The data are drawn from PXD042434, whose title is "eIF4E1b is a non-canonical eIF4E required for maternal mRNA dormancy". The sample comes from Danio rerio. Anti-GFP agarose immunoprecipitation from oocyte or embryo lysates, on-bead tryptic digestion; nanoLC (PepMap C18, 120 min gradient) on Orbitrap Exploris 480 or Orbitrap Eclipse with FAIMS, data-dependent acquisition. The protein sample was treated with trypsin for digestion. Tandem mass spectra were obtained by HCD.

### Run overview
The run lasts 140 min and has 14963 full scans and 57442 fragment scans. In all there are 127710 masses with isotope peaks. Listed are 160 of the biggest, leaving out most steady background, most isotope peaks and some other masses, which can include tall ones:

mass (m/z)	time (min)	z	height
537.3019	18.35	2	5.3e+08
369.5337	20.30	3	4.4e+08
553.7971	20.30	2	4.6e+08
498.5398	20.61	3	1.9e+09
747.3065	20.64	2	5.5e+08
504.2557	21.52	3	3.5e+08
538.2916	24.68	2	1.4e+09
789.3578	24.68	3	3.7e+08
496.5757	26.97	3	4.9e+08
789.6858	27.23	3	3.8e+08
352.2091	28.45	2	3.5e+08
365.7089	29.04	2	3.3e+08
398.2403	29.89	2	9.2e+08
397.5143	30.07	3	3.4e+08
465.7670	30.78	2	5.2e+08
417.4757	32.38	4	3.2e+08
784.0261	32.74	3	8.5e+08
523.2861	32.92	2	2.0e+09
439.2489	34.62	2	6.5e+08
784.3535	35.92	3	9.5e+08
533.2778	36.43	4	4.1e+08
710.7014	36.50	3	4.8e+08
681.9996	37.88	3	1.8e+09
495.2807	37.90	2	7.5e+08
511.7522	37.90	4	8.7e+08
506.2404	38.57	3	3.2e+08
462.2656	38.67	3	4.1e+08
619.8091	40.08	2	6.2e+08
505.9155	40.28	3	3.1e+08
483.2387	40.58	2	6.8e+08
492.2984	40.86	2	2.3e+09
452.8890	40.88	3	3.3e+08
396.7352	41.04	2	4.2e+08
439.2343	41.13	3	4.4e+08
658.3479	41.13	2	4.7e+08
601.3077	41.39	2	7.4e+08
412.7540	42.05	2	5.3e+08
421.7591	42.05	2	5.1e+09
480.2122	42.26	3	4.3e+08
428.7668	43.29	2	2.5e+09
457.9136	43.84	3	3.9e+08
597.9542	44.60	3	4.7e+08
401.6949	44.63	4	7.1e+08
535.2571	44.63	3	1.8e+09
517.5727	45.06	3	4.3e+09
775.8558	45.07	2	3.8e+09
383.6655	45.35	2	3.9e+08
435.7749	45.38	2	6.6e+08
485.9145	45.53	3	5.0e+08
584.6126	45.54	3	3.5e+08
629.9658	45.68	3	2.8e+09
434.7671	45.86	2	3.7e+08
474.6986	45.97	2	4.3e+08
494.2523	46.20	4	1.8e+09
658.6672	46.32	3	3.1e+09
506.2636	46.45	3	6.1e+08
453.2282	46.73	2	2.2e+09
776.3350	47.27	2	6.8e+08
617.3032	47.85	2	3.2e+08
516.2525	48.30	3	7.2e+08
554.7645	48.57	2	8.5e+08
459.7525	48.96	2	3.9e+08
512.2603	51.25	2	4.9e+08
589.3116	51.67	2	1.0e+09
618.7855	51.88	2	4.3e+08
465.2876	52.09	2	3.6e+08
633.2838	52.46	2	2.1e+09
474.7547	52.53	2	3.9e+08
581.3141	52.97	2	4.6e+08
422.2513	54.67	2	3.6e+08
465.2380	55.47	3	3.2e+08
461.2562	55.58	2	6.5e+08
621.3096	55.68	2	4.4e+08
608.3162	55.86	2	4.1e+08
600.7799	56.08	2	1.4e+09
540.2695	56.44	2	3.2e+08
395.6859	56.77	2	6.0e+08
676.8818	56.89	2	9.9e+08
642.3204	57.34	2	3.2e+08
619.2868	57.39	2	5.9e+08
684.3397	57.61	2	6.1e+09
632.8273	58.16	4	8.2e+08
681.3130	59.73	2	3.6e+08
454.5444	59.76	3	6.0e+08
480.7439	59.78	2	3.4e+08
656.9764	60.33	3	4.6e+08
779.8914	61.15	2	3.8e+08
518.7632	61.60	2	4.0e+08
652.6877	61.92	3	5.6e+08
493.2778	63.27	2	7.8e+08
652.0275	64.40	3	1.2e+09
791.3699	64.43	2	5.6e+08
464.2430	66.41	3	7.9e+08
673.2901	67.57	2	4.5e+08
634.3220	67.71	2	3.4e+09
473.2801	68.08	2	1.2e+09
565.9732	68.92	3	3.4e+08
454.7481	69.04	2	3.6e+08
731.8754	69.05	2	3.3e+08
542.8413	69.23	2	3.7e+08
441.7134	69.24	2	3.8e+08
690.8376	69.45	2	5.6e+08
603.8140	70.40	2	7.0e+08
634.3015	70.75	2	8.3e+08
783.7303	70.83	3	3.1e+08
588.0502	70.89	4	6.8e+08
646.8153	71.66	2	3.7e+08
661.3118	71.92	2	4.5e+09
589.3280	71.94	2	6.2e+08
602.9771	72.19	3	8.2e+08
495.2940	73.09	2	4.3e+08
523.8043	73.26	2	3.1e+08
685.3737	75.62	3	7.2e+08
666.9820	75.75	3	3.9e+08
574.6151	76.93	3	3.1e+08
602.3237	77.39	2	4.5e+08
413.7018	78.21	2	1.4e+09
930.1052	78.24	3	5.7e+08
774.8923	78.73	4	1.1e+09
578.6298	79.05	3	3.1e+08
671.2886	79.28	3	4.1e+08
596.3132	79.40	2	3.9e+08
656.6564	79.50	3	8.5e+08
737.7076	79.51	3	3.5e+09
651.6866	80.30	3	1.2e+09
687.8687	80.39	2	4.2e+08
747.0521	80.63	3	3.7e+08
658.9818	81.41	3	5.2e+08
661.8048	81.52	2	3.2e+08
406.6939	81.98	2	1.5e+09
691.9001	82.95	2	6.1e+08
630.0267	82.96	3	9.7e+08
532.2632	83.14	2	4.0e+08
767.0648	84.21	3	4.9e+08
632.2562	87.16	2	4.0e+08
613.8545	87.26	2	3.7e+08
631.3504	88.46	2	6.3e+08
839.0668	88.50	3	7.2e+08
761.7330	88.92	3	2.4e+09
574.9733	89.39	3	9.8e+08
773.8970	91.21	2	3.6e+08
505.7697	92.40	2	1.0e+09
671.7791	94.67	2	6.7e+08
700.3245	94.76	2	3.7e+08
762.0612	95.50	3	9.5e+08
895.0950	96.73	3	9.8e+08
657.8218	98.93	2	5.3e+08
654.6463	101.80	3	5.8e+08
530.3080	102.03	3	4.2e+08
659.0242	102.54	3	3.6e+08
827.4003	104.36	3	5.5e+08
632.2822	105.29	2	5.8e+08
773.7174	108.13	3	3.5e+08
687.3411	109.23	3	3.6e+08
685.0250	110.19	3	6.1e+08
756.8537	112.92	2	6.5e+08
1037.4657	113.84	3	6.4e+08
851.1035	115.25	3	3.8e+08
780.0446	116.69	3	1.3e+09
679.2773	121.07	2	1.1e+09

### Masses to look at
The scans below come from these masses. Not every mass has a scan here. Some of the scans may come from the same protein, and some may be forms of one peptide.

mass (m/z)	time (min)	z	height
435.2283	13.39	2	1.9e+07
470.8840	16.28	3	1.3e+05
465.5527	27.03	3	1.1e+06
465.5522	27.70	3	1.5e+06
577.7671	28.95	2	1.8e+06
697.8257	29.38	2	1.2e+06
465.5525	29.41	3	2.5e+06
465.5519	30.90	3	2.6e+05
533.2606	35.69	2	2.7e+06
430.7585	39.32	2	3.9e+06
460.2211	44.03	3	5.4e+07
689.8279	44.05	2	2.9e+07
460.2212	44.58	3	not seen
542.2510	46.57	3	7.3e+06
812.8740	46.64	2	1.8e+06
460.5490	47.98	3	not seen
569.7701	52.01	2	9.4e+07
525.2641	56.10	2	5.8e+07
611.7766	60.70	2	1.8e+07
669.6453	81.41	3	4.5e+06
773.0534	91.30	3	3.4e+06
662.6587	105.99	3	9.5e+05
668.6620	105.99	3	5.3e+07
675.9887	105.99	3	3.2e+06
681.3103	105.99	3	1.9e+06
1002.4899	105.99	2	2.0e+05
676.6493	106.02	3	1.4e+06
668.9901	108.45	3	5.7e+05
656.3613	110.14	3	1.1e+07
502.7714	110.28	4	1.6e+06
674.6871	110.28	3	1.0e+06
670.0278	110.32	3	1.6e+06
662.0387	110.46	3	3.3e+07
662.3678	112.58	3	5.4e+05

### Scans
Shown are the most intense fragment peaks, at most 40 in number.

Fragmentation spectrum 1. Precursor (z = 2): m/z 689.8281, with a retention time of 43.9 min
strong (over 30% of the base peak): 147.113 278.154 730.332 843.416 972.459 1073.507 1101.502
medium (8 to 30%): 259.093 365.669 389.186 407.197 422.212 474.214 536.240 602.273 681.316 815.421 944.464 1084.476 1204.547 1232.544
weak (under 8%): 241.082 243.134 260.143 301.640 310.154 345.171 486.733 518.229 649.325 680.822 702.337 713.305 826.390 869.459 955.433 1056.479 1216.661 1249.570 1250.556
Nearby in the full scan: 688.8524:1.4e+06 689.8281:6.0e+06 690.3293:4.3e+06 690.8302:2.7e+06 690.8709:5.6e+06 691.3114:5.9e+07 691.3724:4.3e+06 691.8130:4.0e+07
Top candidate: RGMEQQLEEMK
Estimated probability: 99%
Matched peaks: y1+ = 147.113 | int(EE-H2O) = 241.082 | int(LE) = 243.134 | int(EE) = 259.093 | y2-H2O+ = 260.143 | y2+ = 278.154 | b5++ = 301.640 | b3+ = 345.171 | b6++ = 365.669 | y3-H2O+ = 389.186 | y3+ = 407.197 | b7++ = 422.212 | b4+ = 474.214 | b8++ = 486.733 | y4-H2O+ = 518.229 | y4+ = 536.240 | b5+ = 602.273 | y5+ = 649.325 | p-H2O++ = 680.822 | p-NH3++ = 681.316 | a6+ = 702.337 | b6-NH3+ = 713.305 | b6+ = 730.332 | a7+ = 815.421 | b7-NH3+ = 826.390 | b7+ = 843.416 | a8+ = 944.464 | b8-NH3+ = 955.433 | b8+ = 972.459 | a9+ = 1073.507 | b9-NH3+ = 1084.476 | b9+ = 1101.502 | y10-H2O+ = 1204.547 | b10+ = 1232.544

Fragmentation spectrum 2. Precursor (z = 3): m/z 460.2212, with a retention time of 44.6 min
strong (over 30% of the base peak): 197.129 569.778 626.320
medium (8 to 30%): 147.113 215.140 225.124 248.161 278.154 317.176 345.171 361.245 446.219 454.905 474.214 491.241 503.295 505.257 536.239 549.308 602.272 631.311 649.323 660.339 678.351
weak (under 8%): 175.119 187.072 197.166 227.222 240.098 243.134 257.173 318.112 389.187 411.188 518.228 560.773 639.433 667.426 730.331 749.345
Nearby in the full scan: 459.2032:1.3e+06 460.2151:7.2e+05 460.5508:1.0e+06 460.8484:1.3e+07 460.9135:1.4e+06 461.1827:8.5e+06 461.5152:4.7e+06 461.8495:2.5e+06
Same neutral mass as scan 1, in a different charge state. Shared peaks include scan 1's b3+, b4+, b5+, b6+, y1+, y2+, y4+ and y5+.
Top candidate: RGMEQQLEEMK
Estimated probability: 99%
Matched peaks: y1+ = 147.113 | y2+ = 278.154 | a3+ = 317.176 | int(GME) = 318.112 | b3+ = 345.171 | y3-H2O+ = 389.187 | a4+ = 446.219 | b4+ = 474.214 | y4-H2O+ = 518.228 | y4+ = 536.239 | b5+ = 602.272 | y5-H2O+ = 631.311 | y5+ = 649.323 | b6+ = 730.331

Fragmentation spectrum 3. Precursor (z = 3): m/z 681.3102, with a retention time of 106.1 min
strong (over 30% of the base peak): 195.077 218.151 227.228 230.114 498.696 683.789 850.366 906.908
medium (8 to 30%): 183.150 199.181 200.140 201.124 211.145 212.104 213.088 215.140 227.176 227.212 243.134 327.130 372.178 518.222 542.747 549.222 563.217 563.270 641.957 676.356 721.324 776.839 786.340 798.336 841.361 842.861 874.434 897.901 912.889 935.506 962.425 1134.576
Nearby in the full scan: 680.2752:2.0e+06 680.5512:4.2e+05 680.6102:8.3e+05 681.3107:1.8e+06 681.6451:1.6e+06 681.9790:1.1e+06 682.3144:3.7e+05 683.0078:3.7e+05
Top candidate: TQLEELEDELQLTEDAK plus a calcium ion in place of two protons (+37.947 Da), site not determined
Estimated probability: 40%
Not ruled out: none of these (confidence 60%)
Matched peaks: y2-H2O+ = 200.140 | y2-NH3+ = 201.124 | b2-H2O+ = 212.104 | b2-NH3+ = 213.088 | int(LT) = 215.140 | y2+ = 218.151 | b2+ = 230.114 | int(LE) = 243.134 | int(LEE) = 372.178 | y5+ = 563.270 | y6+ = 676.356 | y12++ = 721.324 | y13-H2O++ = 776.839 | y14-H2O++ = 841.361 | y14++ = 850.366 | y15-H2O++ = 897.901 | y15++ = 906.908 | y16-NH3++ = 962.425

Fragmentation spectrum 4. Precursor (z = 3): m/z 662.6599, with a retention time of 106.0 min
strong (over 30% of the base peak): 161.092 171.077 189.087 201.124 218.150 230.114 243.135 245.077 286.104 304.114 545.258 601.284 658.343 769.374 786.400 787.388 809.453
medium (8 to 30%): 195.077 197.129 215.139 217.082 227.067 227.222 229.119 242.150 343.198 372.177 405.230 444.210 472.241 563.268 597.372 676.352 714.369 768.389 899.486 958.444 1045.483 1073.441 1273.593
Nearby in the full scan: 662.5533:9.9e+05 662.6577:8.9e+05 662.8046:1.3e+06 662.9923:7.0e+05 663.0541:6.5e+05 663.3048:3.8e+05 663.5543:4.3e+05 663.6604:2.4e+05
Top candidate: no peptide assigned

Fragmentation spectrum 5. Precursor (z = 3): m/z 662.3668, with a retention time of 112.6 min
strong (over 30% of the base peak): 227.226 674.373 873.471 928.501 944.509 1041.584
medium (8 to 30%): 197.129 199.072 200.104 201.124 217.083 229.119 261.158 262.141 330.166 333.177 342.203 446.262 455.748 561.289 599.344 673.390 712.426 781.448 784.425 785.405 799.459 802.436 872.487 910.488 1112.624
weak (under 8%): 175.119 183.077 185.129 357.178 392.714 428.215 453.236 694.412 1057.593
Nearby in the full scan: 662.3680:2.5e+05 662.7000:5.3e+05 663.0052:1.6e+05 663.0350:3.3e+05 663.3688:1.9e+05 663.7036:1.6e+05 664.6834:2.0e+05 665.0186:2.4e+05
Top candidate: KLELDLSELAAQIDLAN[+0.9840]K
Estimated probability: 98%
Matched peaks: int(LA) = 185.129 | int(SE-H2O) = 199.072 | int(AQ) = 200.104 | int(LS) = 201.124 | int(SE) = 217.083 | int(LD) = 229.119 | y2+ = 262.141 | int(LSE) = 330.166 | y3+ = 333.177 | int(LDL) = 342.203 | int(QID) = 357.178 | y7-H2O++ = 392.714 | int(AQID) = 428.215 | y4+ = 446.262 | b8-H2O++ = 455.748 | y5+ = 561.289 | b5+ = 599.344 | y6+ = 674.373 | b6-H2O+ = 694.412 | b6+ = 712.426 | b7-H2O+ = 781.448 | y7-H2O+ = 784.425 | y7-NH3+ = 785.405 | b7+ = 799.459 | y7+ = 802.436 | y8+ = 873.471 | b8-H2O+ = 910.488 | b8+ = 928.501 | y9+ = 944.509 | b9+ = 1041.584 | y10+ = 1057.593 | b10+ = 1112.624

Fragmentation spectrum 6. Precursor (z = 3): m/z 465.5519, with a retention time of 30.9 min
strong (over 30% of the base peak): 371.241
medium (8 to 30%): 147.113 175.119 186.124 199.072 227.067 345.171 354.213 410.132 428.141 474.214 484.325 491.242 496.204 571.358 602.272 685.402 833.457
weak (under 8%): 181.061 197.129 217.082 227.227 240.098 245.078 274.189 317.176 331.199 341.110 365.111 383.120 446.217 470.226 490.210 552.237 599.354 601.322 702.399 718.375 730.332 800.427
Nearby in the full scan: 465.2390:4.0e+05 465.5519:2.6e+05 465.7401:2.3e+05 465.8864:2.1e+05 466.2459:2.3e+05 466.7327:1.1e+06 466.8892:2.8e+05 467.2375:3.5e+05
Compared with scan 2, the neutral mass is about 15.99 Da heavier. Recurring here: that scan's b3+, b4+, b5+, b6+ and y1+. Shifted by that mass: scan 2's y4+ to 552.237.
Top candidate: RGMEQQLEEM[+15.9949]K
Estimated probability: 90%
Matched peaks: y1+ = 147.113 | a3+ = 317.176 | b3+ = 345.171 | a4+ = 446.217 | b4+ = 474.214 | y4+ = 552.237 | y5-CH4SO+ = 601.322 | b5+ = 602.272 | b6+ = 730.332

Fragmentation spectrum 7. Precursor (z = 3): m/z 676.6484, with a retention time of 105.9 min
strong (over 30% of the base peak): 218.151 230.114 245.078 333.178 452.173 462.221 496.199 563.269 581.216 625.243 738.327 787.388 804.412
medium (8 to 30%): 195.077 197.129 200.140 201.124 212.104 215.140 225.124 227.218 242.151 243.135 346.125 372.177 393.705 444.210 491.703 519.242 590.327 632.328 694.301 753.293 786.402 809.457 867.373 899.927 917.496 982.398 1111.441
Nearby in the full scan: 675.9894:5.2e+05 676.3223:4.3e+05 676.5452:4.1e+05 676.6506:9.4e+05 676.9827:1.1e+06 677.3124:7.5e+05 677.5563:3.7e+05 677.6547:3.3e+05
Top candidate: TQLEELEDELQLTEDAK, carrying an aluminium ion in place of three protons (+23.958 Da) at an undetermined site
Estimated probability: 90%
Matched peaks: int(LT-H2O) = 197.129 | y2-H2O+ = 200.140 | y2-NH3+ = 201.124 | b2-H2O+ = 212.104 | int(LT) = 215.140 | y2+ = 218.151 | int(EL-H2O) = 225.124 | b2+ = 230.114 | int(QL) = 242.151 | int(EL) = 243.135 | int(ED) = 245.078 | y3+ = 333.178 | int(TED) = 346.125 | int(ELE) = 372.177 | y7-H2O++ = 393.705 | y4-H2O+ = 444.210 | y4+ = 462.221 | b4+ = 496.199 | y5+ = 563.269 | b5+ = 625.243 | b6+ = 738.327 | y7-H2O+ = 786.402 | y7-NH3+ = 787.388 | y7+ = 804.412 | b7+ = 867.373 | y8+ = 917.496 | b8+ = 982.398 | b9+ = 1111.441

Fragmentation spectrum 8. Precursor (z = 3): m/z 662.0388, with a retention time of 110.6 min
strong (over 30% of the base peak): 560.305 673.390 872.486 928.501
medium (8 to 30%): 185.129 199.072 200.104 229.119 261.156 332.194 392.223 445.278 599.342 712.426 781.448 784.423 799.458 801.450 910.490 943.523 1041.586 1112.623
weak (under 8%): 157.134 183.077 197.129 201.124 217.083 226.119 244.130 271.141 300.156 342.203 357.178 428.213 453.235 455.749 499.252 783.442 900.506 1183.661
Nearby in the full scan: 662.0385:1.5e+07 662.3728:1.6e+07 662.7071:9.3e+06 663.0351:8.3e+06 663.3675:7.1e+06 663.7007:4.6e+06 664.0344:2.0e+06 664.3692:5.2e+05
Against scan 5, this peptide measures about 0.98 Da lighter. Shared peaks include that scan's b5+, b6+, b7+, b8+, b9+ and b10+. Moved by the same mass: that scan's y2+ to 261.156, y3+ to 332.194, y4+ to 445.278, y5+ to 560.305, y6+ to 673.390.
Top candidate: KLELDLSELAAQIDLANK
Estimated probability: 99%
Matched peaks: int(LA-CO) = 157.134 | int(LA) = 185.129 | int(SE-H2O) = 199.072 | int(AQ) = 200.104 | int(LS) = 201.124 | int(SE) = 217.083 | int(LD) = 229.119 | y2-NH3+ = 244.130 | y2+ = 261.156 | int(AAQ) = 271.141 | int(DLA) = 300.156 | y3+ = 332.194 | int(LDL) = 342.203 | int(QID) = 357.178 | y7-H2O++ = 392.223 | int(AQID) = 428.213 | y4+ = 445.278 | b8-H2O++ = 455.749 | y5+ = 560.305 | b5+ = 599.342 | y6+ = 673.390 | b6+ = 712.426 | b7-H2O+ = 781.448 | y7-H2O+ = 783.442 | y7-NH3+ = 784.423 | b7+ = 799.458 | y7+ = 801.450 | y8+ = 872.486 | a8+ = 900.506 | b8-H2O+ = 910.490 | b8+ = 928.501 | y9+ = 943.523 | b9+ = 1041.586 | b10+ = 1112.623 | b11+ = 1183.661

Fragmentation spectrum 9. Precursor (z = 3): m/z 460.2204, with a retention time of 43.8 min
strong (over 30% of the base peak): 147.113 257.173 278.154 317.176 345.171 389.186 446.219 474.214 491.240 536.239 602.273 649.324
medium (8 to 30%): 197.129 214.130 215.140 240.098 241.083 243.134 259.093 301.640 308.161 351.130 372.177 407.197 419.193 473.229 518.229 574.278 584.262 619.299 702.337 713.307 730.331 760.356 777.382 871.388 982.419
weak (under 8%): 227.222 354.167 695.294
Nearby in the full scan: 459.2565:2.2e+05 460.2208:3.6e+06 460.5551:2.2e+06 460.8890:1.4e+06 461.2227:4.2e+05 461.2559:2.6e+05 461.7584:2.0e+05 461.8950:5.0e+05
Same neutral mass as scan 1, in a different charge state and at about the same time. Shared peaks include scan 1's b5+, b5++, b6+, y1+, y2+, y3+, y4+ and y5+.
Top candidate: RGMEQQLEEMK
Estimated probability: 99%
Matched peaks: y1+ = 147.113 | b2+ = 214.130 | int(LE-CO) = 215.140 | int(EE-H2O) = 241.083 | int(LE) = 243.134 | int(EE) = 259.093 | y2+ = 278.154 | b5++ = 301.640 | a3+ = 317.176 | b3+ = 345.171 | int(LEE-H2O) = 354.167 | int(LEE) = 372.177 | y3-H2O+ = 389.186 | y3+ = 407.197 | a4+ = 446.219 | b4+ = 474.214 | y4-H2O+ = 518.229 | y4+ = 536.239 | a5+ = 574.278 | b5-H2O+ = 584.262 | b5+ = 602.273 | y5+ = 649.324 | a6+ = 702.337 | b6-NH3+ = 713.307 | b6+ = 730.331 | y6-NH3+ = 760.356 | y6+ = 777.382

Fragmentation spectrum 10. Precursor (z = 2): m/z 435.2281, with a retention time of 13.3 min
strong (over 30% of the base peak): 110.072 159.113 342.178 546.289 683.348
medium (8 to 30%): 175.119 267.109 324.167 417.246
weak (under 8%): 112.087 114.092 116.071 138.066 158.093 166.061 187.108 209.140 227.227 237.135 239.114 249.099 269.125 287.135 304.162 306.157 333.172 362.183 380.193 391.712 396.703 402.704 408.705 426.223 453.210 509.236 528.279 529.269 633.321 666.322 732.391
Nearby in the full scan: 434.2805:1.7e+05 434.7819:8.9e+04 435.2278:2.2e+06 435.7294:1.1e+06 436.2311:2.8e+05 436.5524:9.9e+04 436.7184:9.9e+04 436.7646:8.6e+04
Top candidate: SVHELER
Estimated probability: 99%
Matched peaks: Imm-H = 110.072 | Imm-R-NH3 = 112.087 | y1-NH3+ = 158.093 | a2+ = 159.113 | y1+ = 175.119 | b2+ = 187.108 | int(VH-CO) = 209.140 | int(VH) = 237.135 | int(HE-CO) = 239.114 | int(HE-H2O) = 249.099 | int(HE) = 267.109 | y2-NH3+ = 287.135 | y2+ = 304.162 | b3-H2O+ = 306.157 | b3+ = 324.167 | y5-H2O++ = 333.172 | y5++ = 342.178 | int(HEL-H2O) = 362.183 | int(HEL) = 380.193 | y6++ = 391.712 | y3+ = 417.246 | p-H2O++ = 426.223 | b4+ = 453.210 | int(HELE) = 509.236 | y4-H2O+ = 528.279 | y4+ = 546.289 | y5-NH3+ = 666.322 | y5+ = 683.348

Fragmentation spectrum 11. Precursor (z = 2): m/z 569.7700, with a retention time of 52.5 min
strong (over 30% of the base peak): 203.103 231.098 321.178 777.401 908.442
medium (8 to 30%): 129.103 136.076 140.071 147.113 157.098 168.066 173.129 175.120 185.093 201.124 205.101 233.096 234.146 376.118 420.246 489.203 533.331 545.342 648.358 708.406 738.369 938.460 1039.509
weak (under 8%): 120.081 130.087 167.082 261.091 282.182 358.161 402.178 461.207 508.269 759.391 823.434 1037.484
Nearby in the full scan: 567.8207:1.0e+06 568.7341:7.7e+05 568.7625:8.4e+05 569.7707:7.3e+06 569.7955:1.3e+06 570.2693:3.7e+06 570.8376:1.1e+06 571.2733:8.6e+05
Top candidate: TEMEDLVSSK
Estimated probability: 99%
Matched peaks: y1-H2O+ = 129.103 | y1-NH3+ = 130.087 | y1+ = 147.113 | a2+ = 203.103 | b2+ = 231.098 | int(EM-CO) = 233.096 | y2+ = 234.146 | int(EM) = 261.091 | y3+ = 321.178 | int(EDL) = 358.161 | int(MED) = 376.118 | y4+ = 420.246 | int(MEDL) = 489.203 | y5+ = 533.331 | y6+ = 648.358 | y7-H2O+ = 759.391 | y7+ = 777.401 | y8+ = 908.442 | y9+ = 1037.484

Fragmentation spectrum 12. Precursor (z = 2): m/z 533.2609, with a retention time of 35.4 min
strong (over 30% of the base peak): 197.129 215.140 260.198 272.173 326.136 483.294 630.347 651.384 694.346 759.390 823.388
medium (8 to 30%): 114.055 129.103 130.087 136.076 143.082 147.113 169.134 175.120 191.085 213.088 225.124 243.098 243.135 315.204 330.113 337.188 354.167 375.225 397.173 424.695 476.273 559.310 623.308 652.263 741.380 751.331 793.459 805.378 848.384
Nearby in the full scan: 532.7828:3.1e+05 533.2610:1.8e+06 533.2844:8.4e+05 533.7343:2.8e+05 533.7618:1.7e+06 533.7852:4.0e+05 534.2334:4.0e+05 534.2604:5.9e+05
Top candidate: ELEAM[+15.9949]TDLK
Estimated probability: 99%
Matched peaks: y1-H2O+ = 129.103 | y1-NH3+ = 130.087 | y1+ = 147.113 | a2+ = 215.140 | b2-H2O+ = 225.124 | b2+ = 243.135 | y2+ = 260.198 | b3-H2O+ = 354.167 | y3+ = 375.225 | y4+ = 476.273 | y5-CH4SO+ = 559.310 | y5+ = 623.308 | y6-CH4SO+ = 630.347 | y6+ = 694.346 | y7-CH4SO+ = 759.390 | y7-H2O+ = 805.378 | y7+ = 823.388

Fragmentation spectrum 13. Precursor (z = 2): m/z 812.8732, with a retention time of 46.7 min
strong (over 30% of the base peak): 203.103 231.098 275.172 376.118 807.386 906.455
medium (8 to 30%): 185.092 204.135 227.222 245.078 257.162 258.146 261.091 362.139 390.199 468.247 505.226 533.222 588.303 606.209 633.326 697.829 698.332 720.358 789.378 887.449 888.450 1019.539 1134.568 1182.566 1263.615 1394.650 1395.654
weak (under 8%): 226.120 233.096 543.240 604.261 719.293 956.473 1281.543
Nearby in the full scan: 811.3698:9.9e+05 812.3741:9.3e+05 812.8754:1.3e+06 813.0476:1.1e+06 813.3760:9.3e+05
Compared with scan 11, the neutral mass is about 486.21 Da heavier. Recurring here: scan 11's b2+. Moved by the same mass: scan 11's y1+ to 633.326 (y6+ here), y2+ to 720.358 (y7+ here), y3+ to 807.386 (y8+ here), y4+ to 906.455 (y9+ here), y5+ to 1019.539 (y10+ here).
Top candidate: TEMEDLVSSKDDAGK
Estimated probability: 99%
Matched peaks: a2+ = 203.103 | y2+ = 204.135 | b2+ = 231.098 | int(EM-CO) = 233.096 | int(ED) = 245.078 | y3-H2O+ = 257.162 | y3-NH3+ = 258.146 | int(EM) = 261.091 | y3+ = 275.172 | b3+ = 362.139 | int(MED) = 376.118 | y4+ = 390.199 | y5+ = 505.226 | b5+ = 606.209 | y6+ = 633.326 | y13++ = 697.829 | y13++ isotope = 698.332 | b6+ = 719.293 | y7+ = 720.358 | y8-H2O+ = 789.378 | y8+ = 807.386 | y9-H2O+ = 888.450 | y9+ = 906.455 | y10+ = 1019.539 | y11+ = 1134.568 | y12+ = 1263.615 | y13+ = 1394.650 | y13+ isotope = 1395.654

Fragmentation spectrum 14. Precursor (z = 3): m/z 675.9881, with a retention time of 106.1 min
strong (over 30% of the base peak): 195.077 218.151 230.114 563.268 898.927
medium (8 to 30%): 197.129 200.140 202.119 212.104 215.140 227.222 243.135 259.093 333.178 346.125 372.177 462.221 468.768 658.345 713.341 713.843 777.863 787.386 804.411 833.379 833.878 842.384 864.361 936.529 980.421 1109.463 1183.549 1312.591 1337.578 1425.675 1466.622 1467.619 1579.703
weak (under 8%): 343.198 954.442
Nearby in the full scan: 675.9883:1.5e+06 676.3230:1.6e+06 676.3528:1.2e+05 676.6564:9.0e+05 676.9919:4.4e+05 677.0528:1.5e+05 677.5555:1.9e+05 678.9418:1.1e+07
Compared with scan 7, this peptide measures about 1.98 Da lighter. Recurring here: scan 7's b2+, y2+, y3+, y4+, y5+ and y7+. Shifted by that mass: that scan's b8+ to 980.421, b9+ to 1109.463.
Top candidate: TQLEELEDELQLTEDAK and a sodium ion in place of a proton (+21.982 Da), position not fixed by the fragments
Estimated probability: 90%
Matched peaks: int(LT-H2O) = 197.129 | y2-H2O+ = 200.140 | a2+ = 202.119 | b2-H2O+ = 212.104 | int(LT) = 215.140 | y2+ = 218.151 | b2+ = 230.114 | int(LE) = 243.135 | int(EE) = 259.093 | y3+ = 333.178 | b3+ = 343.198 | int(TED) = 346.125 | int(LEE) = 372.177 | y4+ = 462.221 | y5+ = 563.268 | y6-H2O+ = 658.345 | y12++ = 713.341 | y12++ isotope = 713.843 | y13++ = 777.863 | y7-NH3+ = 787.386 | y7+ = 804.411 | y14-H2O++ = 833.379 | y14-NH3++ = 833.878 | y14++ = 842.384 | y15++ = 898.927 | y16-NH3++ = 954.442 | b8+ = 980.421 | b9+ = 1109.463 | y10+ = 1183.549 | y11+ = 1312.591 | y12+ = 1425.675

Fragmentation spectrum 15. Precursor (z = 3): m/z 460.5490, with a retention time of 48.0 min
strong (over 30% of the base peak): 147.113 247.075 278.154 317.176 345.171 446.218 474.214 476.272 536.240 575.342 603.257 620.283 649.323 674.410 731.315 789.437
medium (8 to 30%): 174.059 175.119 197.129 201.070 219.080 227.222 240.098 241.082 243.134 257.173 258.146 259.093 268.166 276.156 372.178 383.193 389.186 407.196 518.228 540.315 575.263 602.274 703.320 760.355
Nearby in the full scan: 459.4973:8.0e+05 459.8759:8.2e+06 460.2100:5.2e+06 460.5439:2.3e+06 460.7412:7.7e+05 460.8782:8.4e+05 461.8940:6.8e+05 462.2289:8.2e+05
Compared with scan 2, this peptide measures about 0.98 Da heavier. Shared peaks include scan 2's b3+, b4+, y1+, y2+, y4+ and y5+. Shifted by that mass: scan 2's b5+ to 603.257, b6+ to 731.315.
Top candidate: RGMEQ[+0.9840]QLEEMK
Estimated probability: 95%
Matched peaks: y1+ = 147.113 | int(EQ[+0.9840]-H2O) = 241.082 | int(LE) = 243.134 | int(EQ[+0.9840]) = 259.093 | y2+ = 278.154 | a3+ = 317.176 | b3+ = 345.171 | int(LEE) = 372.178 | y3-H2O+ = 389.186 | y3+ = 407.196 | a4+ = 446.218 | b4+ = 474.214 | y4-H2O+ = 518.228 | y4+ = 536.240 | a5+ = 575.263 | b5+ = 603.257 | y5+ = 649.323 | a6+ = 703.320 | b6+ = 731.315 | y6-NH3+ = 760.355

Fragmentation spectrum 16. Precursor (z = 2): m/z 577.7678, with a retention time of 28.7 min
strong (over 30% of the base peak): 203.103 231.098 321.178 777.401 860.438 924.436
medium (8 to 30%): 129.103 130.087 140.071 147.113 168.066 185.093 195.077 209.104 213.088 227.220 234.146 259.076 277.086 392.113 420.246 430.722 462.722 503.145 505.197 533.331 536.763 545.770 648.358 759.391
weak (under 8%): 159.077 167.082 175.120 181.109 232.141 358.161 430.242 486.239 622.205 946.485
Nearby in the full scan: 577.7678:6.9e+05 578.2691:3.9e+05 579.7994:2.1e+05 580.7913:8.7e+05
Compared with scan 11, this peptide measures about 16.00 Da heavier. Recurring here: scan 11's b2+, y1+, y2+, y3+, y4+, y5+, y6+ and y7+. Moved by the same mass: scan 11's y8+ to 924.436.
Top candidate: TEM[+15.9949]EDLVSSK
Estimated probability: 99%
Matched peaks: y1-H2O+ = 129.103 | y1-NH3+ = 130.087 | y1+ = 147.113 | a2+ = 203.103 | b2-H2O+ = 213.088 | b2+ = 231.098 | y2+ = 234.146 | int(EM[+15.9949]-H2O) = 259.076 | int(EM[+15.9949]) = 277.086 | y3+ = 321.178 | int(EDL) = 358.161 | int(M[+15.9949]ED) = 392.113 | y4+ = 420.246 | y8-CH4SO++ = 430.722 | y8++ = 462.722 | int(M[+15.9949]EDL) = 505.197 | y5+ = 533.331 | p-CH4SO++ = 545.770 | b5+ = 622.205 | y6+ = 648.358 | y7-H2O+ = 759.391 | y7+ = 777.401 | y8-CH4SO+ = 860.438 | y8+ = 924.436

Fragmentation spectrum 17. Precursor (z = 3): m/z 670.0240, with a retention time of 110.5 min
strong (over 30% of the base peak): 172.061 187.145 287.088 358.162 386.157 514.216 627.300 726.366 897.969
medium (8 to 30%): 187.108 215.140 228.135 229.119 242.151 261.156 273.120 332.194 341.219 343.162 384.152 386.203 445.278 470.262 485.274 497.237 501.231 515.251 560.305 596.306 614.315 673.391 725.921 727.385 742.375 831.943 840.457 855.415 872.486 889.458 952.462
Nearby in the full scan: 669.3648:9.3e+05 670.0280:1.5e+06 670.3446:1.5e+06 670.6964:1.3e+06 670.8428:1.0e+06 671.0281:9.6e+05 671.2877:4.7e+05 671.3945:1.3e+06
Top candidate: KLELDLSELAAQIDLANK and an aluminium ion in place of three protons (+23.958 Da), position not fixed by the fragments
Estimated probability: 40%
Not ruled out: none of these (confidence 60%)
Matched peaks: y2+ = 261.156 | y3+ = 332.194 | y4+ = 445.278 | y5+ = 560.305 | y6+ = 673.391 | y8+ = 872.486 | b8+ = 952.462

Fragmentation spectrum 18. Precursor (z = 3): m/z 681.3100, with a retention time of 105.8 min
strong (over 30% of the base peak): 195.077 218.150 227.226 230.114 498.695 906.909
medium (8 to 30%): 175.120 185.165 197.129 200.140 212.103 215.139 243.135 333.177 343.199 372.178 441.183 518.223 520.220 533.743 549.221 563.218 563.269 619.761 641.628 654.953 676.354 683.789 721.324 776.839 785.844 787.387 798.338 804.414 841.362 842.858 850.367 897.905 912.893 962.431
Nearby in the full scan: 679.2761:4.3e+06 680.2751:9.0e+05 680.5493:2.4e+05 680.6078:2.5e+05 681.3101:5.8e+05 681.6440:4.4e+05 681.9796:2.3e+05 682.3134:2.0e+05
Relative to scan 7, the neutral mass is about 13.98 Da heavier. The peaks in common include scan 7's b2+, y2+, y3+, y5+ and y7+.
Top candidate: TQLEELEDELQLTEDAK, carrying a calcium ion in place of two protons (+37.947 Da) at an undetermined site
Estimated probability: 90%
Matched peaks: int(LT-H2O) = 197.129 | y2-H2O+ = 200.140 | b2-H2O+ = 212.103 | int(LT) = 215.139 | y2+ = 218.150 | b2+ = 230.114 | int(LE) = 243.135 | y3+ = 333.177 | b3+ = 343.199 | int(LEE) = 372.178 | y5+ = 563.269 | y6+ = 676.354 | y12++ = 721.324 | y13-H2O++ = 776.839 | y13++ = 785.844 | y7-NH3+ = 787.387 | y7+ = 804.414 | y14-H2O++ = 841.362 | y14++ = 850.367 | y15-H2O++ = 897.905 | y15++ = 906.909 | y16-NH3++ = 962.431

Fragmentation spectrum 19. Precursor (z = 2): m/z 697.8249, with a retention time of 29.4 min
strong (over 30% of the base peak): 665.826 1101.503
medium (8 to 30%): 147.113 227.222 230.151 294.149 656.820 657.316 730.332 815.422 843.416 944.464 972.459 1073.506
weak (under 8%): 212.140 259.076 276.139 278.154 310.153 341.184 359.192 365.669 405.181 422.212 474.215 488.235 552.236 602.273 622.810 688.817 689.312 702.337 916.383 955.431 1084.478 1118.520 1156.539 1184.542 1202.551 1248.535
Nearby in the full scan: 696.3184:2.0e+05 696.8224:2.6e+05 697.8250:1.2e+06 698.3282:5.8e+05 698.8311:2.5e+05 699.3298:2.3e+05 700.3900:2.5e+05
Same neutral mass as scan 6, at another charge, but 2 min earlier. The peaks in common include scan 6's b4+, b5+, b6+, y1+ and y4+.
Top candidate: RGMEQQLEEM[+15.9949]K
Estimated probability: 99%
Matched peaks: y1+ = 147.113 | y2-CH4SO+ = 230.151 | y2-H2O+ = 276.139 | y2+ = 294.149 | y3-CH4SO+ = 359.192 | b6++ = 365.669 | y3-H2O+ = 405.181 | b7++ = 422.212 | b4+ = 474.215 | y4-CH4SO+ = 488.235 | y4+ = 552.236 | b5+ = 602.273 | p-CH4SO++ = 665.826 | p-H2O++ = 688.817 | p-NH3++ = 689.312 | a6+ = 702.337 | b6+ = 730.332 | a7+ = 815.422 | b7+ = 843.416 | a8+ = 944.464 | b8-NH3+ = 955.431 | b8+ = 972.459 | a9+ = 1073.506 | b9-NH3+ = 1084.478 | b9+ = 1101.503 | b10-CH4SO+ = 1184.542 | b10+ = 1248.535

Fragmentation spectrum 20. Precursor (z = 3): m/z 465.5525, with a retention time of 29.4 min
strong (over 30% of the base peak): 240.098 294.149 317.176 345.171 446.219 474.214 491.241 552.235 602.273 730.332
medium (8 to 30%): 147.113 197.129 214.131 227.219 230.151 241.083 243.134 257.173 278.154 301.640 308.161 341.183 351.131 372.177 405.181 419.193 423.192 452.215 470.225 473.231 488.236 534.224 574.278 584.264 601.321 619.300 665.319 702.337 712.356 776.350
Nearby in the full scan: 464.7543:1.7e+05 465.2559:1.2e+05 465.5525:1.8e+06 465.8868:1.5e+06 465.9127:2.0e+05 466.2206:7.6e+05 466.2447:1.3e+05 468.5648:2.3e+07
The same neutral mass as scan 19, at another charge and at about the same time. Recurring here: scan 19's b4+, b5+, b6+, y1+, y2+ and y4+.
Top candidate: RGMEQQLEEM[+15.9949]K
Estimated probability: 99%
Matched peaks: y1+ = 147.113 | b2+ = 214.131 | y2-CH4SO+ = 230.151 | int(LE) = 243.134 | y2+ = 294.149 | b5++ = 301.640 | a3+ = 317.176 | b3+ = 345.171 | int(LEE) = 372.177 | y3-H2O+ = 405.181 | y3+ = 423.192 | a4+ = 446.219 | y7-H2O++ = 452.215 | b4+ = 474.214 | y4-CH4SO+ = 488.236 | y4-H2O+ = 534.224 | y4+ = 552.235 | a5+ = 574.278 | b5-H2O+ = 584.264 | y5-CH4SO+ = 601.321 | b5+ = 602.273 | y5+ = 665.319 | a6+ = 702.337 | b6+ = 730.332 | y6-NH3+ = 776.350

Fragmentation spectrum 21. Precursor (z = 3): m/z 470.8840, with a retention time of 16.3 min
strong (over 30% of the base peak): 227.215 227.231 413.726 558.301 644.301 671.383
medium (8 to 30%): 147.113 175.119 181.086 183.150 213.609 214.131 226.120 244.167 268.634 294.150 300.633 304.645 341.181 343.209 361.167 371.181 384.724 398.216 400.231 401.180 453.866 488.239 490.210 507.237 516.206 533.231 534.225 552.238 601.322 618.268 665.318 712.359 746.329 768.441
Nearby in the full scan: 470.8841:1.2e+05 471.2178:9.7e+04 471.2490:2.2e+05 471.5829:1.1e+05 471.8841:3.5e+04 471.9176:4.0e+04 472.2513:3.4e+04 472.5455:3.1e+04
Compared with scan 20, the neutral mass is about 15.99 Da heavier. Shared peaks include that scan's b2+, y1+, y2+, y4+ and y5+. Moved by the same mass: that scan's b3+ to 361.167, b4+ to 490.210, b5+ to 618.268, b6+ to 746.329.
Top candidate: RGM[+15.9949]EQQLEEM[+15.9949]K
Estimated probability: 99%
Matched peaks: y1+ = 147.113 | b3++ = 181.086 | b2+ = 214.131 | y2+ = 294.150 | b5-H2O++ = 300.633 | b3+ = 361.167 | y4-CH4SO+ = 488.239 | b4+ = 490.210 | y4-H2O+ = 534.225 | y4+ = 552.238 | y5-CH4SO+ = 601.322 | b5+ = 618.268 | y5+ = 665.318 | b6+ = 746.329

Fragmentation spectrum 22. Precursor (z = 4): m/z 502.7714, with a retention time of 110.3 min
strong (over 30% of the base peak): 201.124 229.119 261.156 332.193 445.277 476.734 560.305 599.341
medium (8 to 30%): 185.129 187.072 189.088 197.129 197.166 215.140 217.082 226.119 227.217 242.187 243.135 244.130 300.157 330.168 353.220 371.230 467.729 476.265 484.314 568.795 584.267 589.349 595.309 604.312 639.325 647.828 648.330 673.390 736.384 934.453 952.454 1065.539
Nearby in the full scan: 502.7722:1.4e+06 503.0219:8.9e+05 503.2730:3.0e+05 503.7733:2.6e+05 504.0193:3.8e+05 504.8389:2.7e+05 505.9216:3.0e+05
Relative to scan 8, this peptide measures about 23.96 Da heavier. The peaks in common include that scan's y2+, y3+, y4+, y5+ and y6+. Shifted by that mass: scan 8's b6+ to 736.384, b8+ to 952.454, b9+ to 1065.539.
Top candidate: KLELDLSELAAQIDLANK, carrying an aluminium ion in place of three protons (+23.958 Da) at an undetermined site
Estimated probability: 90%
Matched peaks: int(LA) = 185.129 | int(SE-CO) = 189.088 | int(LS) = 201.124 | int(LE-CO) = 215.140 | int(SE) = 217.082 | int(ID) = 229.119 | b2+ = 242.187 | int(LE) = 243.135 | y2-NH3+ = 244.130 | y2+ = 261.156 | int(DLA) = 300.157 | int(LSE) = 330.168 | y3+ = 332.193 | b3-H2O+ = 353.220 | b3+ = 371.230 | y4+ = 445.277 | b8-H2O++ = 467.729 | b8++ = 476.734 | b4+ = 484.314 | y5+ = 560.305 | b10++ = 568.795 | b11-H2O++ = 595.309 | b11++ = 604.312 | y6+ = 673.390 | b6+ = 736.384 | b8-H2O+ = 934.453 | b8+ = 952.454 | b9+ = 1065.539

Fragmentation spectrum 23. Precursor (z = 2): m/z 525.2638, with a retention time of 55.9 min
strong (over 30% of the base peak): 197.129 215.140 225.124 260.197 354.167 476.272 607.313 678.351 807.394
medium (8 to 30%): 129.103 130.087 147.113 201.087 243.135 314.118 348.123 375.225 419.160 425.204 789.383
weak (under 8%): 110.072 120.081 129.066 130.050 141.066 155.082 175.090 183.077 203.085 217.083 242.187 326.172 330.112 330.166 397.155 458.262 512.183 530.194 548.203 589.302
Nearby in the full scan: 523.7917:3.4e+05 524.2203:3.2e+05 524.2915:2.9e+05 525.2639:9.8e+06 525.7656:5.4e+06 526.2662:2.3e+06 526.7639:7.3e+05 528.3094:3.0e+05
Against scan 12, this peptide measures about 15.99 Da lighter. The peaks in common include that scan's b2+, y1+, y2+, y3+ and y4+. Shifted by that mass: scan 12's y5+ to 607.313, y6+ to 678.351, y7+ to 807.394.
Top candidate: ELEAMTDLK
Estimated probability: 99%
Matched peaks: y1-H2O+ = 129.103 | y1-NH3+ = 130.087 | y1+ = 147.113 | int(AM-CO) = 175.090 | int(EA-H2O) = 183.077 | int(EA) = 201.087 | int(AM) = 203.085 | a2+ = 215.140 | int(TD) = 217.083 | b2-H2O+ = 225.124 | y2-H2O+ = 242.187 | b2+ = 243.135 | y2+ = 260.197 | int(MTD-H2O) = 330.112 | int(TDL) = 330.166 | int(MTD) = 348.123 | b3-H2O+ = 354.167 | y3+ = 375.225 | int(AMTD) = 419.160 | b4-H2O+ = 425.204 | y4-H2O+ = 458.262 | y4+ = 476.272 | y5-H2O+ = 589.302 | y5+ = 607.313 | y6+ = 678.351 | y7-H2O+ = 789.383 | y7+ = 807.394

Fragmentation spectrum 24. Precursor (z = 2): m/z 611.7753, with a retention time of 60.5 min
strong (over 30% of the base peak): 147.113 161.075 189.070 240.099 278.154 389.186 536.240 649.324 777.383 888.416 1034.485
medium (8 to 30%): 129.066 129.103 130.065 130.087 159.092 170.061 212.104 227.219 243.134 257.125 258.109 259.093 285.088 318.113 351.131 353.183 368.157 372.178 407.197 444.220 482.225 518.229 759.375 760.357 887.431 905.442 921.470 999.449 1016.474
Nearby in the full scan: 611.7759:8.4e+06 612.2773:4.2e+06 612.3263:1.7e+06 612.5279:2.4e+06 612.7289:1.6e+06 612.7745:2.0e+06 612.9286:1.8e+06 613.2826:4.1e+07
Compared with scan 9, this peptide measures about 156.10 Da lighter. Recurring here: scan 9's y1+, y2+, y3+, y4+, y5+ and y6+. Moved by the same mass: scan 9's b3+ to 189.070 (b2+ here), b4+ to 318.113 (b3+ here).
Top candidate: GMEQQLEEMK
Estimated probability: 99%
Matched peaks: y1-H2O+ = 129.103 | y1-NH3+ = 130.087 | y1+ = 147.113 | a2+ = 161.075 | b2+ = 189.070 | int(EQ-H2O) = 240.099 | int(LE) = 243.134 | int(QQ) = 257.125 | int(EQ) = 258.109 | int(EE) = 259.093 | y2+ = 278.154 | b3+ = 318.113 | int(LEE) = 372.178 | y3-H2O+ = 389.186 | y3+ = 407.197 | y7-H2O++ = 444.220 | y4-H2O+ = 518.229 | y4+ = 536.240 | y5+ = 649.324 | y6-H2O+ = 759.375 | y6-NH3+ = 760.357 | y6+ = 777.383 | y7-H2O+ = 887.431 | y7-NH3+ = 888.416 | y7+ = 905.442 | y8-H2O+ = 1016.474 | y8+ = 1034.485

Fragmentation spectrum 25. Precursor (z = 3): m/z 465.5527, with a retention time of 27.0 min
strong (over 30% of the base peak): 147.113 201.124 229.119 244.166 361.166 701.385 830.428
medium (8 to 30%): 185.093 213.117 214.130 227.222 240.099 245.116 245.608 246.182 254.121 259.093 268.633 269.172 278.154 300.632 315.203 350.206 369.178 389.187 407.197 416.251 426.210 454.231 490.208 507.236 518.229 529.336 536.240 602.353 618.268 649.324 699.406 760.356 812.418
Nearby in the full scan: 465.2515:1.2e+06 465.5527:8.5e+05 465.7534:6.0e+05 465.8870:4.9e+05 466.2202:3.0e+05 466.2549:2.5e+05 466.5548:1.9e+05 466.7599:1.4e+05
Against scan 21, this peptide measures about 15.99 Da lighter. The peaks in common include that scan's b2+, b3+, b4+, b5+ and y1+. Shifted by that mass: scan 21's y2+ to 278.154, y4+ to 536.240, y5+ to 649.324.
Top candidate: RGM[+15.9949]EQQLEEMK
Estimated probability: 99%
Matched peaks: y1+ = 147.113 | b2+ = 214.130 | b4++ = 245.608 | y2+ = 278.154 | b5-H2O++ = 300.632 | b3+ = 361.166 | y3-H2O+ = 389.187 | y3+ = 407.197 | b4-CH4SO+ = 426.210 | b4+ = 490.208 | y4-H2O+ = 518.229 | y4+ = 536.240 | b5+ = 618.268 | y5+ = 649.324 | y6-NH3+ = 760.356
Another precursor seems to contribute: VEGDITAPK, 2+, precursor 465.25. Ions: b2+ = 229.119 | y2+ = 244.166 | y3+ = 315.203 | y4+ = 416.251 | y5+ = 529.336 | y7+ = 701.385 | y8+ = 830.428

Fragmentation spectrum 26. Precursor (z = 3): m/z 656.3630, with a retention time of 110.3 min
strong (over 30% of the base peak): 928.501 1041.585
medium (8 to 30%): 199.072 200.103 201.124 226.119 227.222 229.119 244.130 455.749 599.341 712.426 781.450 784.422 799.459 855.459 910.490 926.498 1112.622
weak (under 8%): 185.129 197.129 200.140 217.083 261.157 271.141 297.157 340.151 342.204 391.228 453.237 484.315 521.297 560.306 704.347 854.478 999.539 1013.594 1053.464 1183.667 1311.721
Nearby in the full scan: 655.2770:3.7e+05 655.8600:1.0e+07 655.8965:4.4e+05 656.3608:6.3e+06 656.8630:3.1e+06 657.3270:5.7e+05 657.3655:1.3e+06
Compared with scan 8, this peptide measures about 17.03 Da lighter. Shared peaks include scan 8's b6+, b7+, b8+, b9+, b10+, b11+, y2+ and y5+. Moved by the same mass: scan 8's y7+ to 784.422, y8+ to 855.459, y9+ to 926.498.
Top candidate: KLELDLSELAAQ[-17.0265]IDLANK
Estimated probability: 55%
Not ruled out: KLELDLSELAAQIDLAN[-17.0265]K (confidence 10%); none of these (confidence 35%)
Matched peaks for the leading candidate: int(LA) = 185.129 | int(SE-H2O) = 199.072 | int(LS) = 201.124 | int(SE) = 217.083 | int(LD) = 229.119 | y2-NH3+ = 244.130 | y2+ = 261.157 | int(Q[-17.0265]ID) = 340.151 | int(LDL) = 342.204 | b7-H2O++ = 391.228 | int(Q[-17.0265]IDL) = 453.237 | b8-H2O++ = 455.749 | b4+ = 484.315 | b9++ = 521.297 | y5+ = 560.306 | b5+ = 599.341 | b6+ = 712.426 | b7-H2O+ = 781.450 | y7+ = 784.422 | b7+ = 799.459 | y8+ = 855.459 | b8-H2O+ = 910.490 | y9+ = 926.498 | b8+ = 928.501 | a9+ = 1013.594 | b9+ = 1041.585 | b10+ = 1112.622 | b11+ = 1183.667

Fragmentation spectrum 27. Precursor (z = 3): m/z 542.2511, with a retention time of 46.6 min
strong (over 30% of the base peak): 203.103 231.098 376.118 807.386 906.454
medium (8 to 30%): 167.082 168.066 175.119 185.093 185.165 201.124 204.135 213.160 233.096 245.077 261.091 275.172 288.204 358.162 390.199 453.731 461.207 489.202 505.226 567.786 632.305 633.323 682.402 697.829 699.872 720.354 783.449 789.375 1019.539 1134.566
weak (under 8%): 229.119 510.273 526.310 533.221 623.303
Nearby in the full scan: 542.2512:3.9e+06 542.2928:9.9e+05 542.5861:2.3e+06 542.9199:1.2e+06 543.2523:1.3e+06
Same neutral mass as scan 13, in a different charge state and at about the same time. The peaks in common include that scan's y5+, y6+, y7+, y8+, y9+, y10+, y11+ and y13++.
Top candidate: TEMEDLVSSKDDAGK
Estimated probability: 99%
Matched peaks: int(LV-CO) = 185.165 | int(DL-CO) = 201.124 | a2+ = 203.103 | y2+ = 204.135 | int(LV) = 213.160 | int(DL) = 229.119 | b2+ = 231.098 | int(EM-CO) = 233.096 | int(ED) = 245.077 | int(EM) = 261.091 | y3+ = 275.172 | int(EDL) = 358.162 | int(MED) = 376.118 | y4+ = 390.199 | y9++ = 453.731 | int(MEDL) = 489.202 | y5+ = 505.226 | y10++ = 510.273 | y11++ = 567.786 | y12-H2O++ = 623.303 | y12++ = 632.305 | y6+ = 633.323 | y13++ = 697.829 | y7+ = 720.354 | y8-H2O+ = 789.375 | y8+ = 807.386 | y9+ = 906.454 | y10+ = 1019.539 | y11+ = 1134.566

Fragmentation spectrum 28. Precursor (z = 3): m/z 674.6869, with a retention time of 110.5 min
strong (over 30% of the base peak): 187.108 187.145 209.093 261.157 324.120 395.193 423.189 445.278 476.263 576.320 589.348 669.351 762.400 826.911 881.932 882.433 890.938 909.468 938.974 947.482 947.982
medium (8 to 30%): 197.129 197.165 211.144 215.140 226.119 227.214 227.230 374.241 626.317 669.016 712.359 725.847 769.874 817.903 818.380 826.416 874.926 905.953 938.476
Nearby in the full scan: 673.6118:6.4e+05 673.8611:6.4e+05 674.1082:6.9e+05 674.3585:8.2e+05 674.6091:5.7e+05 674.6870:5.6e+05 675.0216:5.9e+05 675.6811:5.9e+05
Top candidate: KLELDLSELAAQIDLANK plus a calcium ion in place of two protons (+37.947 Da), site not determined
Estimated probability: 40%
Not ruled out: none of these (confidence 60%)
Matched peaks: y2+ = 261.157 | y4+ = 445.278 | p-NH3+++ = 669.016 | p-NH3+++ isotope = 669.351 | y13++ = 712.359 | y14++ = 769.874 | y15-NH3++ = 817.903 | y15++ = 826.416 | y15++ isotope = 826.911 | y16-H2O++ = 881.932 | y16-NH3++ = 882.433 | y16++ = 890.938 | b17++ = 938.476 | y17-NH3++ = 938.974 | y17++ = 947.482 | y17++ isotope = 947.982

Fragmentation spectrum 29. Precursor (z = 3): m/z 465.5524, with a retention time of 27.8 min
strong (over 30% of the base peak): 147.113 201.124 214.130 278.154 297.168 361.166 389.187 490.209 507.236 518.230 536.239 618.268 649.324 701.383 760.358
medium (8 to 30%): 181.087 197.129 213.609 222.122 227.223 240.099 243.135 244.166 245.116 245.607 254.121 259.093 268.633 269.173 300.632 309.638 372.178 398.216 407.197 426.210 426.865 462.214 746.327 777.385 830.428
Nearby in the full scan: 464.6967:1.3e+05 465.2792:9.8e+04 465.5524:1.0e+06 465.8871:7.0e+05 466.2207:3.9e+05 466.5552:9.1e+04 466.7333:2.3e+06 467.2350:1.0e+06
The same precursor as scan 25. Recurring here: scan 25's b4+, b4++, b5+, y1+, y2+, y3+, y4+ and y5+.
Top candidate: RGM[+15.9949]EQQLEEMK
Estimated probability: 99%
Matched peaks: y1+ = 147.113 | b3++ = 181.087 | b2+ = 214.130 | int(LE) = 243.135 | b4++ = 245.607 | int(EE) = 259.093 | y2+ = 278.154 | b3-CH4SO+ = 297.168 | b5-H2O++ = 300.632 | b5++ = 309.638 | b3+ = 361.166 | int(LEE) = 372.178 | y3-H2O+ = 389.187 | y3+ = 407.197 | b4-CH4SO+ = 426.210 | a4+ = 462.214 | b4+ = 490.209 | y4-H2O+ = 518.230 | y4+ = 536.239 | b5+ = 618.268 | y5+ = 649.324 | b6+ = 746.327 | y6-NH3+ = 760.358 | y6+ = 777.385

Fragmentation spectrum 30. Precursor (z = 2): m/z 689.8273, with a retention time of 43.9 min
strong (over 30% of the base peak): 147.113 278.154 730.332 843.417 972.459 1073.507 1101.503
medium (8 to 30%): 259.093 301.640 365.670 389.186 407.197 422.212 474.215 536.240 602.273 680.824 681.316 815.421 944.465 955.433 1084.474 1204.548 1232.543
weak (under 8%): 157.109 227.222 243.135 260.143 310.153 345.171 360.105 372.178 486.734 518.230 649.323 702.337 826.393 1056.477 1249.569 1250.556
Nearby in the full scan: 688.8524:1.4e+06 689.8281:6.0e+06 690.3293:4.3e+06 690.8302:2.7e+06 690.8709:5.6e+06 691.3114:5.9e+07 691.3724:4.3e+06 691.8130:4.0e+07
The same neutral mass as scan 9, in a different charge state and at about the same time. Shared peaks include that scan's b5+, b5++, b6+, y1+, y2+, y3+, y4+ and y5+.
Top candidate: RGMEQQLEEMK
Estimated probability: 99%
Matched peaks: y1+ = 147.113 | int(LE) = 243.135 | int(EE) = 259.093 | y2-H2O+ = 260.143 | y2+ = 278.154 | b5++ = 301.640 | b3+ = 345.171 | b6++ = 365.670 | int(LEE) = 372.178 | y3-H2O+ = 389.186 | y3+ = 407.197 | b7++ = 422.212 | b4+ = 474.215 | b8++ = 486.734 | y4-H2O+ = 518.230 | y4+ = 536.240 | b5+ = 602.273 | y5+ = 649.323 | p-H2O++ = 680.824 | p-NH3++ = 681.316 | a6+ = 702.337 | b6+ = 730.332 | a7+ = 815.421 | b7-NH3+ = 826.393 | b7+ = 843.417 | a8+ = 944.465 | b8-NH3+ = 955.433 | b8+ = 972.459 | a9+ = 1073.507 | b9-NH3+ = 1084.474 | b9+ = 1101.503 | a10+ = 1204.548 | b10+ = 1232.543

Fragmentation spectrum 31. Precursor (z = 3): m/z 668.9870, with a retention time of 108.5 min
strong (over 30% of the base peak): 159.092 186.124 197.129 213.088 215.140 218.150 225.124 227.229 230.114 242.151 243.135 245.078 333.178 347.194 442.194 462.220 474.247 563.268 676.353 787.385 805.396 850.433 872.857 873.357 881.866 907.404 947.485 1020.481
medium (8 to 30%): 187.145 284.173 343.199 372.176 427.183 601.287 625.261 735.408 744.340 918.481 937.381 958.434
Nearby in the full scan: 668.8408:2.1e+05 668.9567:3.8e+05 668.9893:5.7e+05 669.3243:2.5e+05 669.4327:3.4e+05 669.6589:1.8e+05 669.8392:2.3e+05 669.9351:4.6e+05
Compared with scan 14, this peptide measures about 21.00 Da lighter. Shared peaks include that scan's b2+, b3+, y2+, y3+, y4+ and y5+.
Top candidate: TQLEELEDELQ[+0.9840]LTEDAK
Estimated probability: 99%
Matched peaks: b2-NH3+ = 213.088 | y2+ = 218.150 | b2+ = 230.114 | y3+ = 333.178 | b3+ = 343.199 | int(LEE) = 372.176 | y4+ = 462.220 | y5+ = 563.268 | b5+ = 601.287 | y6+ = 676.353 | y7-H2O+ = 787.385 | y7+ = 805.396 | y8+ = 918.481 | b8+ = 958.434

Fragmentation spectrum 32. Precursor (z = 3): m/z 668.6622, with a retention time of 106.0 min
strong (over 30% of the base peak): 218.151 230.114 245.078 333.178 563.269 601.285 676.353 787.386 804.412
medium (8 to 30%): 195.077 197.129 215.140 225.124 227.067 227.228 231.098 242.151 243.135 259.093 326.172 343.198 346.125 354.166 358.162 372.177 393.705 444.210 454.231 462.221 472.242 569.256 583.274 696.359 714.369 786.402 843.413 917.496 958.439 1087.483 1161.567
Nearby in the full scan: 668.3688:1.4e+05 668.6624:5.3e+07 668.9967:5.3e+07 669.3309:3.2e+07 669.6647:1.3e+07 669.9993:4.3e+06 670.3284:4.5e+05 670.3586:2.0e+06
Relative to scan 31, this peptide measures about 0.97 Da lighter. Recurring here: that scan's b3+, b5+, b8+, y2+, y3+, y4+, y5+ and y6+. Moved by the same mass: scan 31's y7+ to 804.412, y8+ to 917.496.
Top candidate: TQLEELEDELQLTEDAK
Estimated probability: 99%
Matched peaks: int(LT-H2O) = 197.129 | int(LT) = 215.140 | y2+ = 218.151 | int(LE-H2O) = 225.124 | int(ED-H2O) = 227.067 | b2+ = 230.114 | int(TE) = 231.098 | int(QL) = 242.151 | int(LE) = 243.135 | int(ED) = 245.078 | int(EE) = 259.093 | b3-NH3+ = 326.172 | y3+ = 333.178 | b3+ = 343.198 | int(TED) = 346.125 | int(LEE-H2O) = 354.166 | int(LED) = 358.162 | int(LEE) = 372.177 | y7-H2O++ = 393.705 | y4-H2O+ = 444.210 | b4-H2O+ = 454.231 | y4+ = 462.221 | b4+ = 472.242 | y5+ = 563.269 | b5-H2O+ = 583.274 | b5+ = 601.285 | y6+ = 676.353 | b6-H2O+ = 696.359 | b6+ = 714.369 | y7-H2O+ = 786.402 | y7-NH3+ = 787.386 | y7+ = 804.412 | b7+ = 843.413 | y8+ = 917.496 | b8+ = 958.439 | b9+ = 1087.483 | y10+ = 1161.567

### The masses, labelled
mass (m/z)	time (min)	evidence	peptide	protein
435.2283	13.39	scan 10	SVHELER	myh9a
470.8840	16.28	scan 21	RGM[+15.9949]EQQLEEM[+15.9949]K	myh9a
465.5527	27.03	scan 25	RGM[+15.9949]EQQLEEMK	myh9a
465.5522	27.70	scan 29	RGM[+15.9949]EQQLEEMK	myh9a
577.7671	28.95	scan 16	TEM[+15.9949]EDLVSSK	myh9a
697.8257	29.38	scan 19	RGMEQQLEEM[+15.9949]K	myh9a
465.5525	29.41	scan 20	RGMEQQLEEM[+15.9949]K	myh9a
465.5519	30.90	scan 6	RGMEQQLEEM[+15.9949]K	myh9a
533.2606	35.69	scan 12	ELEAM[+15.9949]TDLK	myh9a
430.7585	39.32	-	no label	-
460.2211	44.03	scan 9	RGMEQQLEEMK	myh9a
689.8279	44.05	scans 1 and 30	RGMEQQLEEMK	myh9a
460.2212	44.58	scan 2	RGMEQQLEEMK	myh9a
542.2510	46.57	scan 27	TEMEDLVSSKDDAGK	myh9a
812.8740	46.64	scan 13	TEMEDLVSSKDDAGK	myh9a
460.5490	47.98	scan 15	RGMEQ[+0.9840]QLEEMK	myh9a
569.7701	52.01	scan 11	TEMEDLVSSK	myh9a
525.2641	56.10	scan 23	ELEAMTDLK	myh9a
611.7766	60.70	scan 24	GMEQQLEEMK	myh9a
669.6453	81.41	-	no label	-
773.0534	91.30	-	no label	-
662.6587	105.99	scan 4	no label	-
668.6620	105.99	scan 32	TQLEELEDELQLTEDAK	myh9a
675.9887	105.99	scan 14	TQLEELEDELQLTEDAK + a sodium ion in place of a proton (+21.982 Da) (site open)	myh9a
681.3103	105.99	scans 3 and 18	TQLEELEDELQLTEDAK + a calcium ion in place of two protons (+37.947 Da) (site open)	myh9a
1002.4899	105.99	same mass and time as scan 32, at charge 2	TQLEELEDELQLTEDAK	myh9a
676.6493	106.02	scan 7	TQLEELEDELQLTEDAK plus an aluminium ion in place of three protons (+23.958 Da), site not determined	myh9a
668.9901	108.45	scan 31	TQLEELEDELQ[+0.9840]LTEDAK	myh9a
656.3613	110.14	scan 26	KLELDLSELAAQ[-17.0265]IDLANK (uncertain)	myh9a, if the peptide is right
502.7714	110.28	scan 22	KLELDLSELAAQIDLANK plus an aluminium ion in place of three protons (+23.958 Da), site not determined	myh9a
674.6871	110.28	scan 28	KLELDLSELAAQIDLANK and a calcium ion in place of two protons (+37.947 Da), position not fixed by the fragments (only a guess)	myh9a, if the peptide is right
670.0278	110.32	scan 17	KLELDLSELAAQIDLANK, carrying an aluminium ion in place of three protons (+23.958 Da) at an undetermined site (only a guess)	myh9a, if the peptide is right
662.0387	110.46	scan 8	KLELDLSELAAQIDLANK	myh9a
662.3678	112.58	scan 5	KLELDLSELAAQIDLAN[+0.9840]K	myh9a

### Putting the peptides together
- Scans 1, 2, 5, 6, 7, 8, 9, 10, 11, 12, 13, 14, 15, 16, 18, 19, 20, 21, 22, 23, 24, 25, 27, 29, 30, 31 and 32: 8 peptides of Myosin-9a isoform X1 (myh9a, A0A8M2BD16). These scans cover residues 1488-1496, 1508-1529, 1532-1559 and 1618-1635 of its 1961 residues. Scans 3, 17, 26 and 28 may belong here too.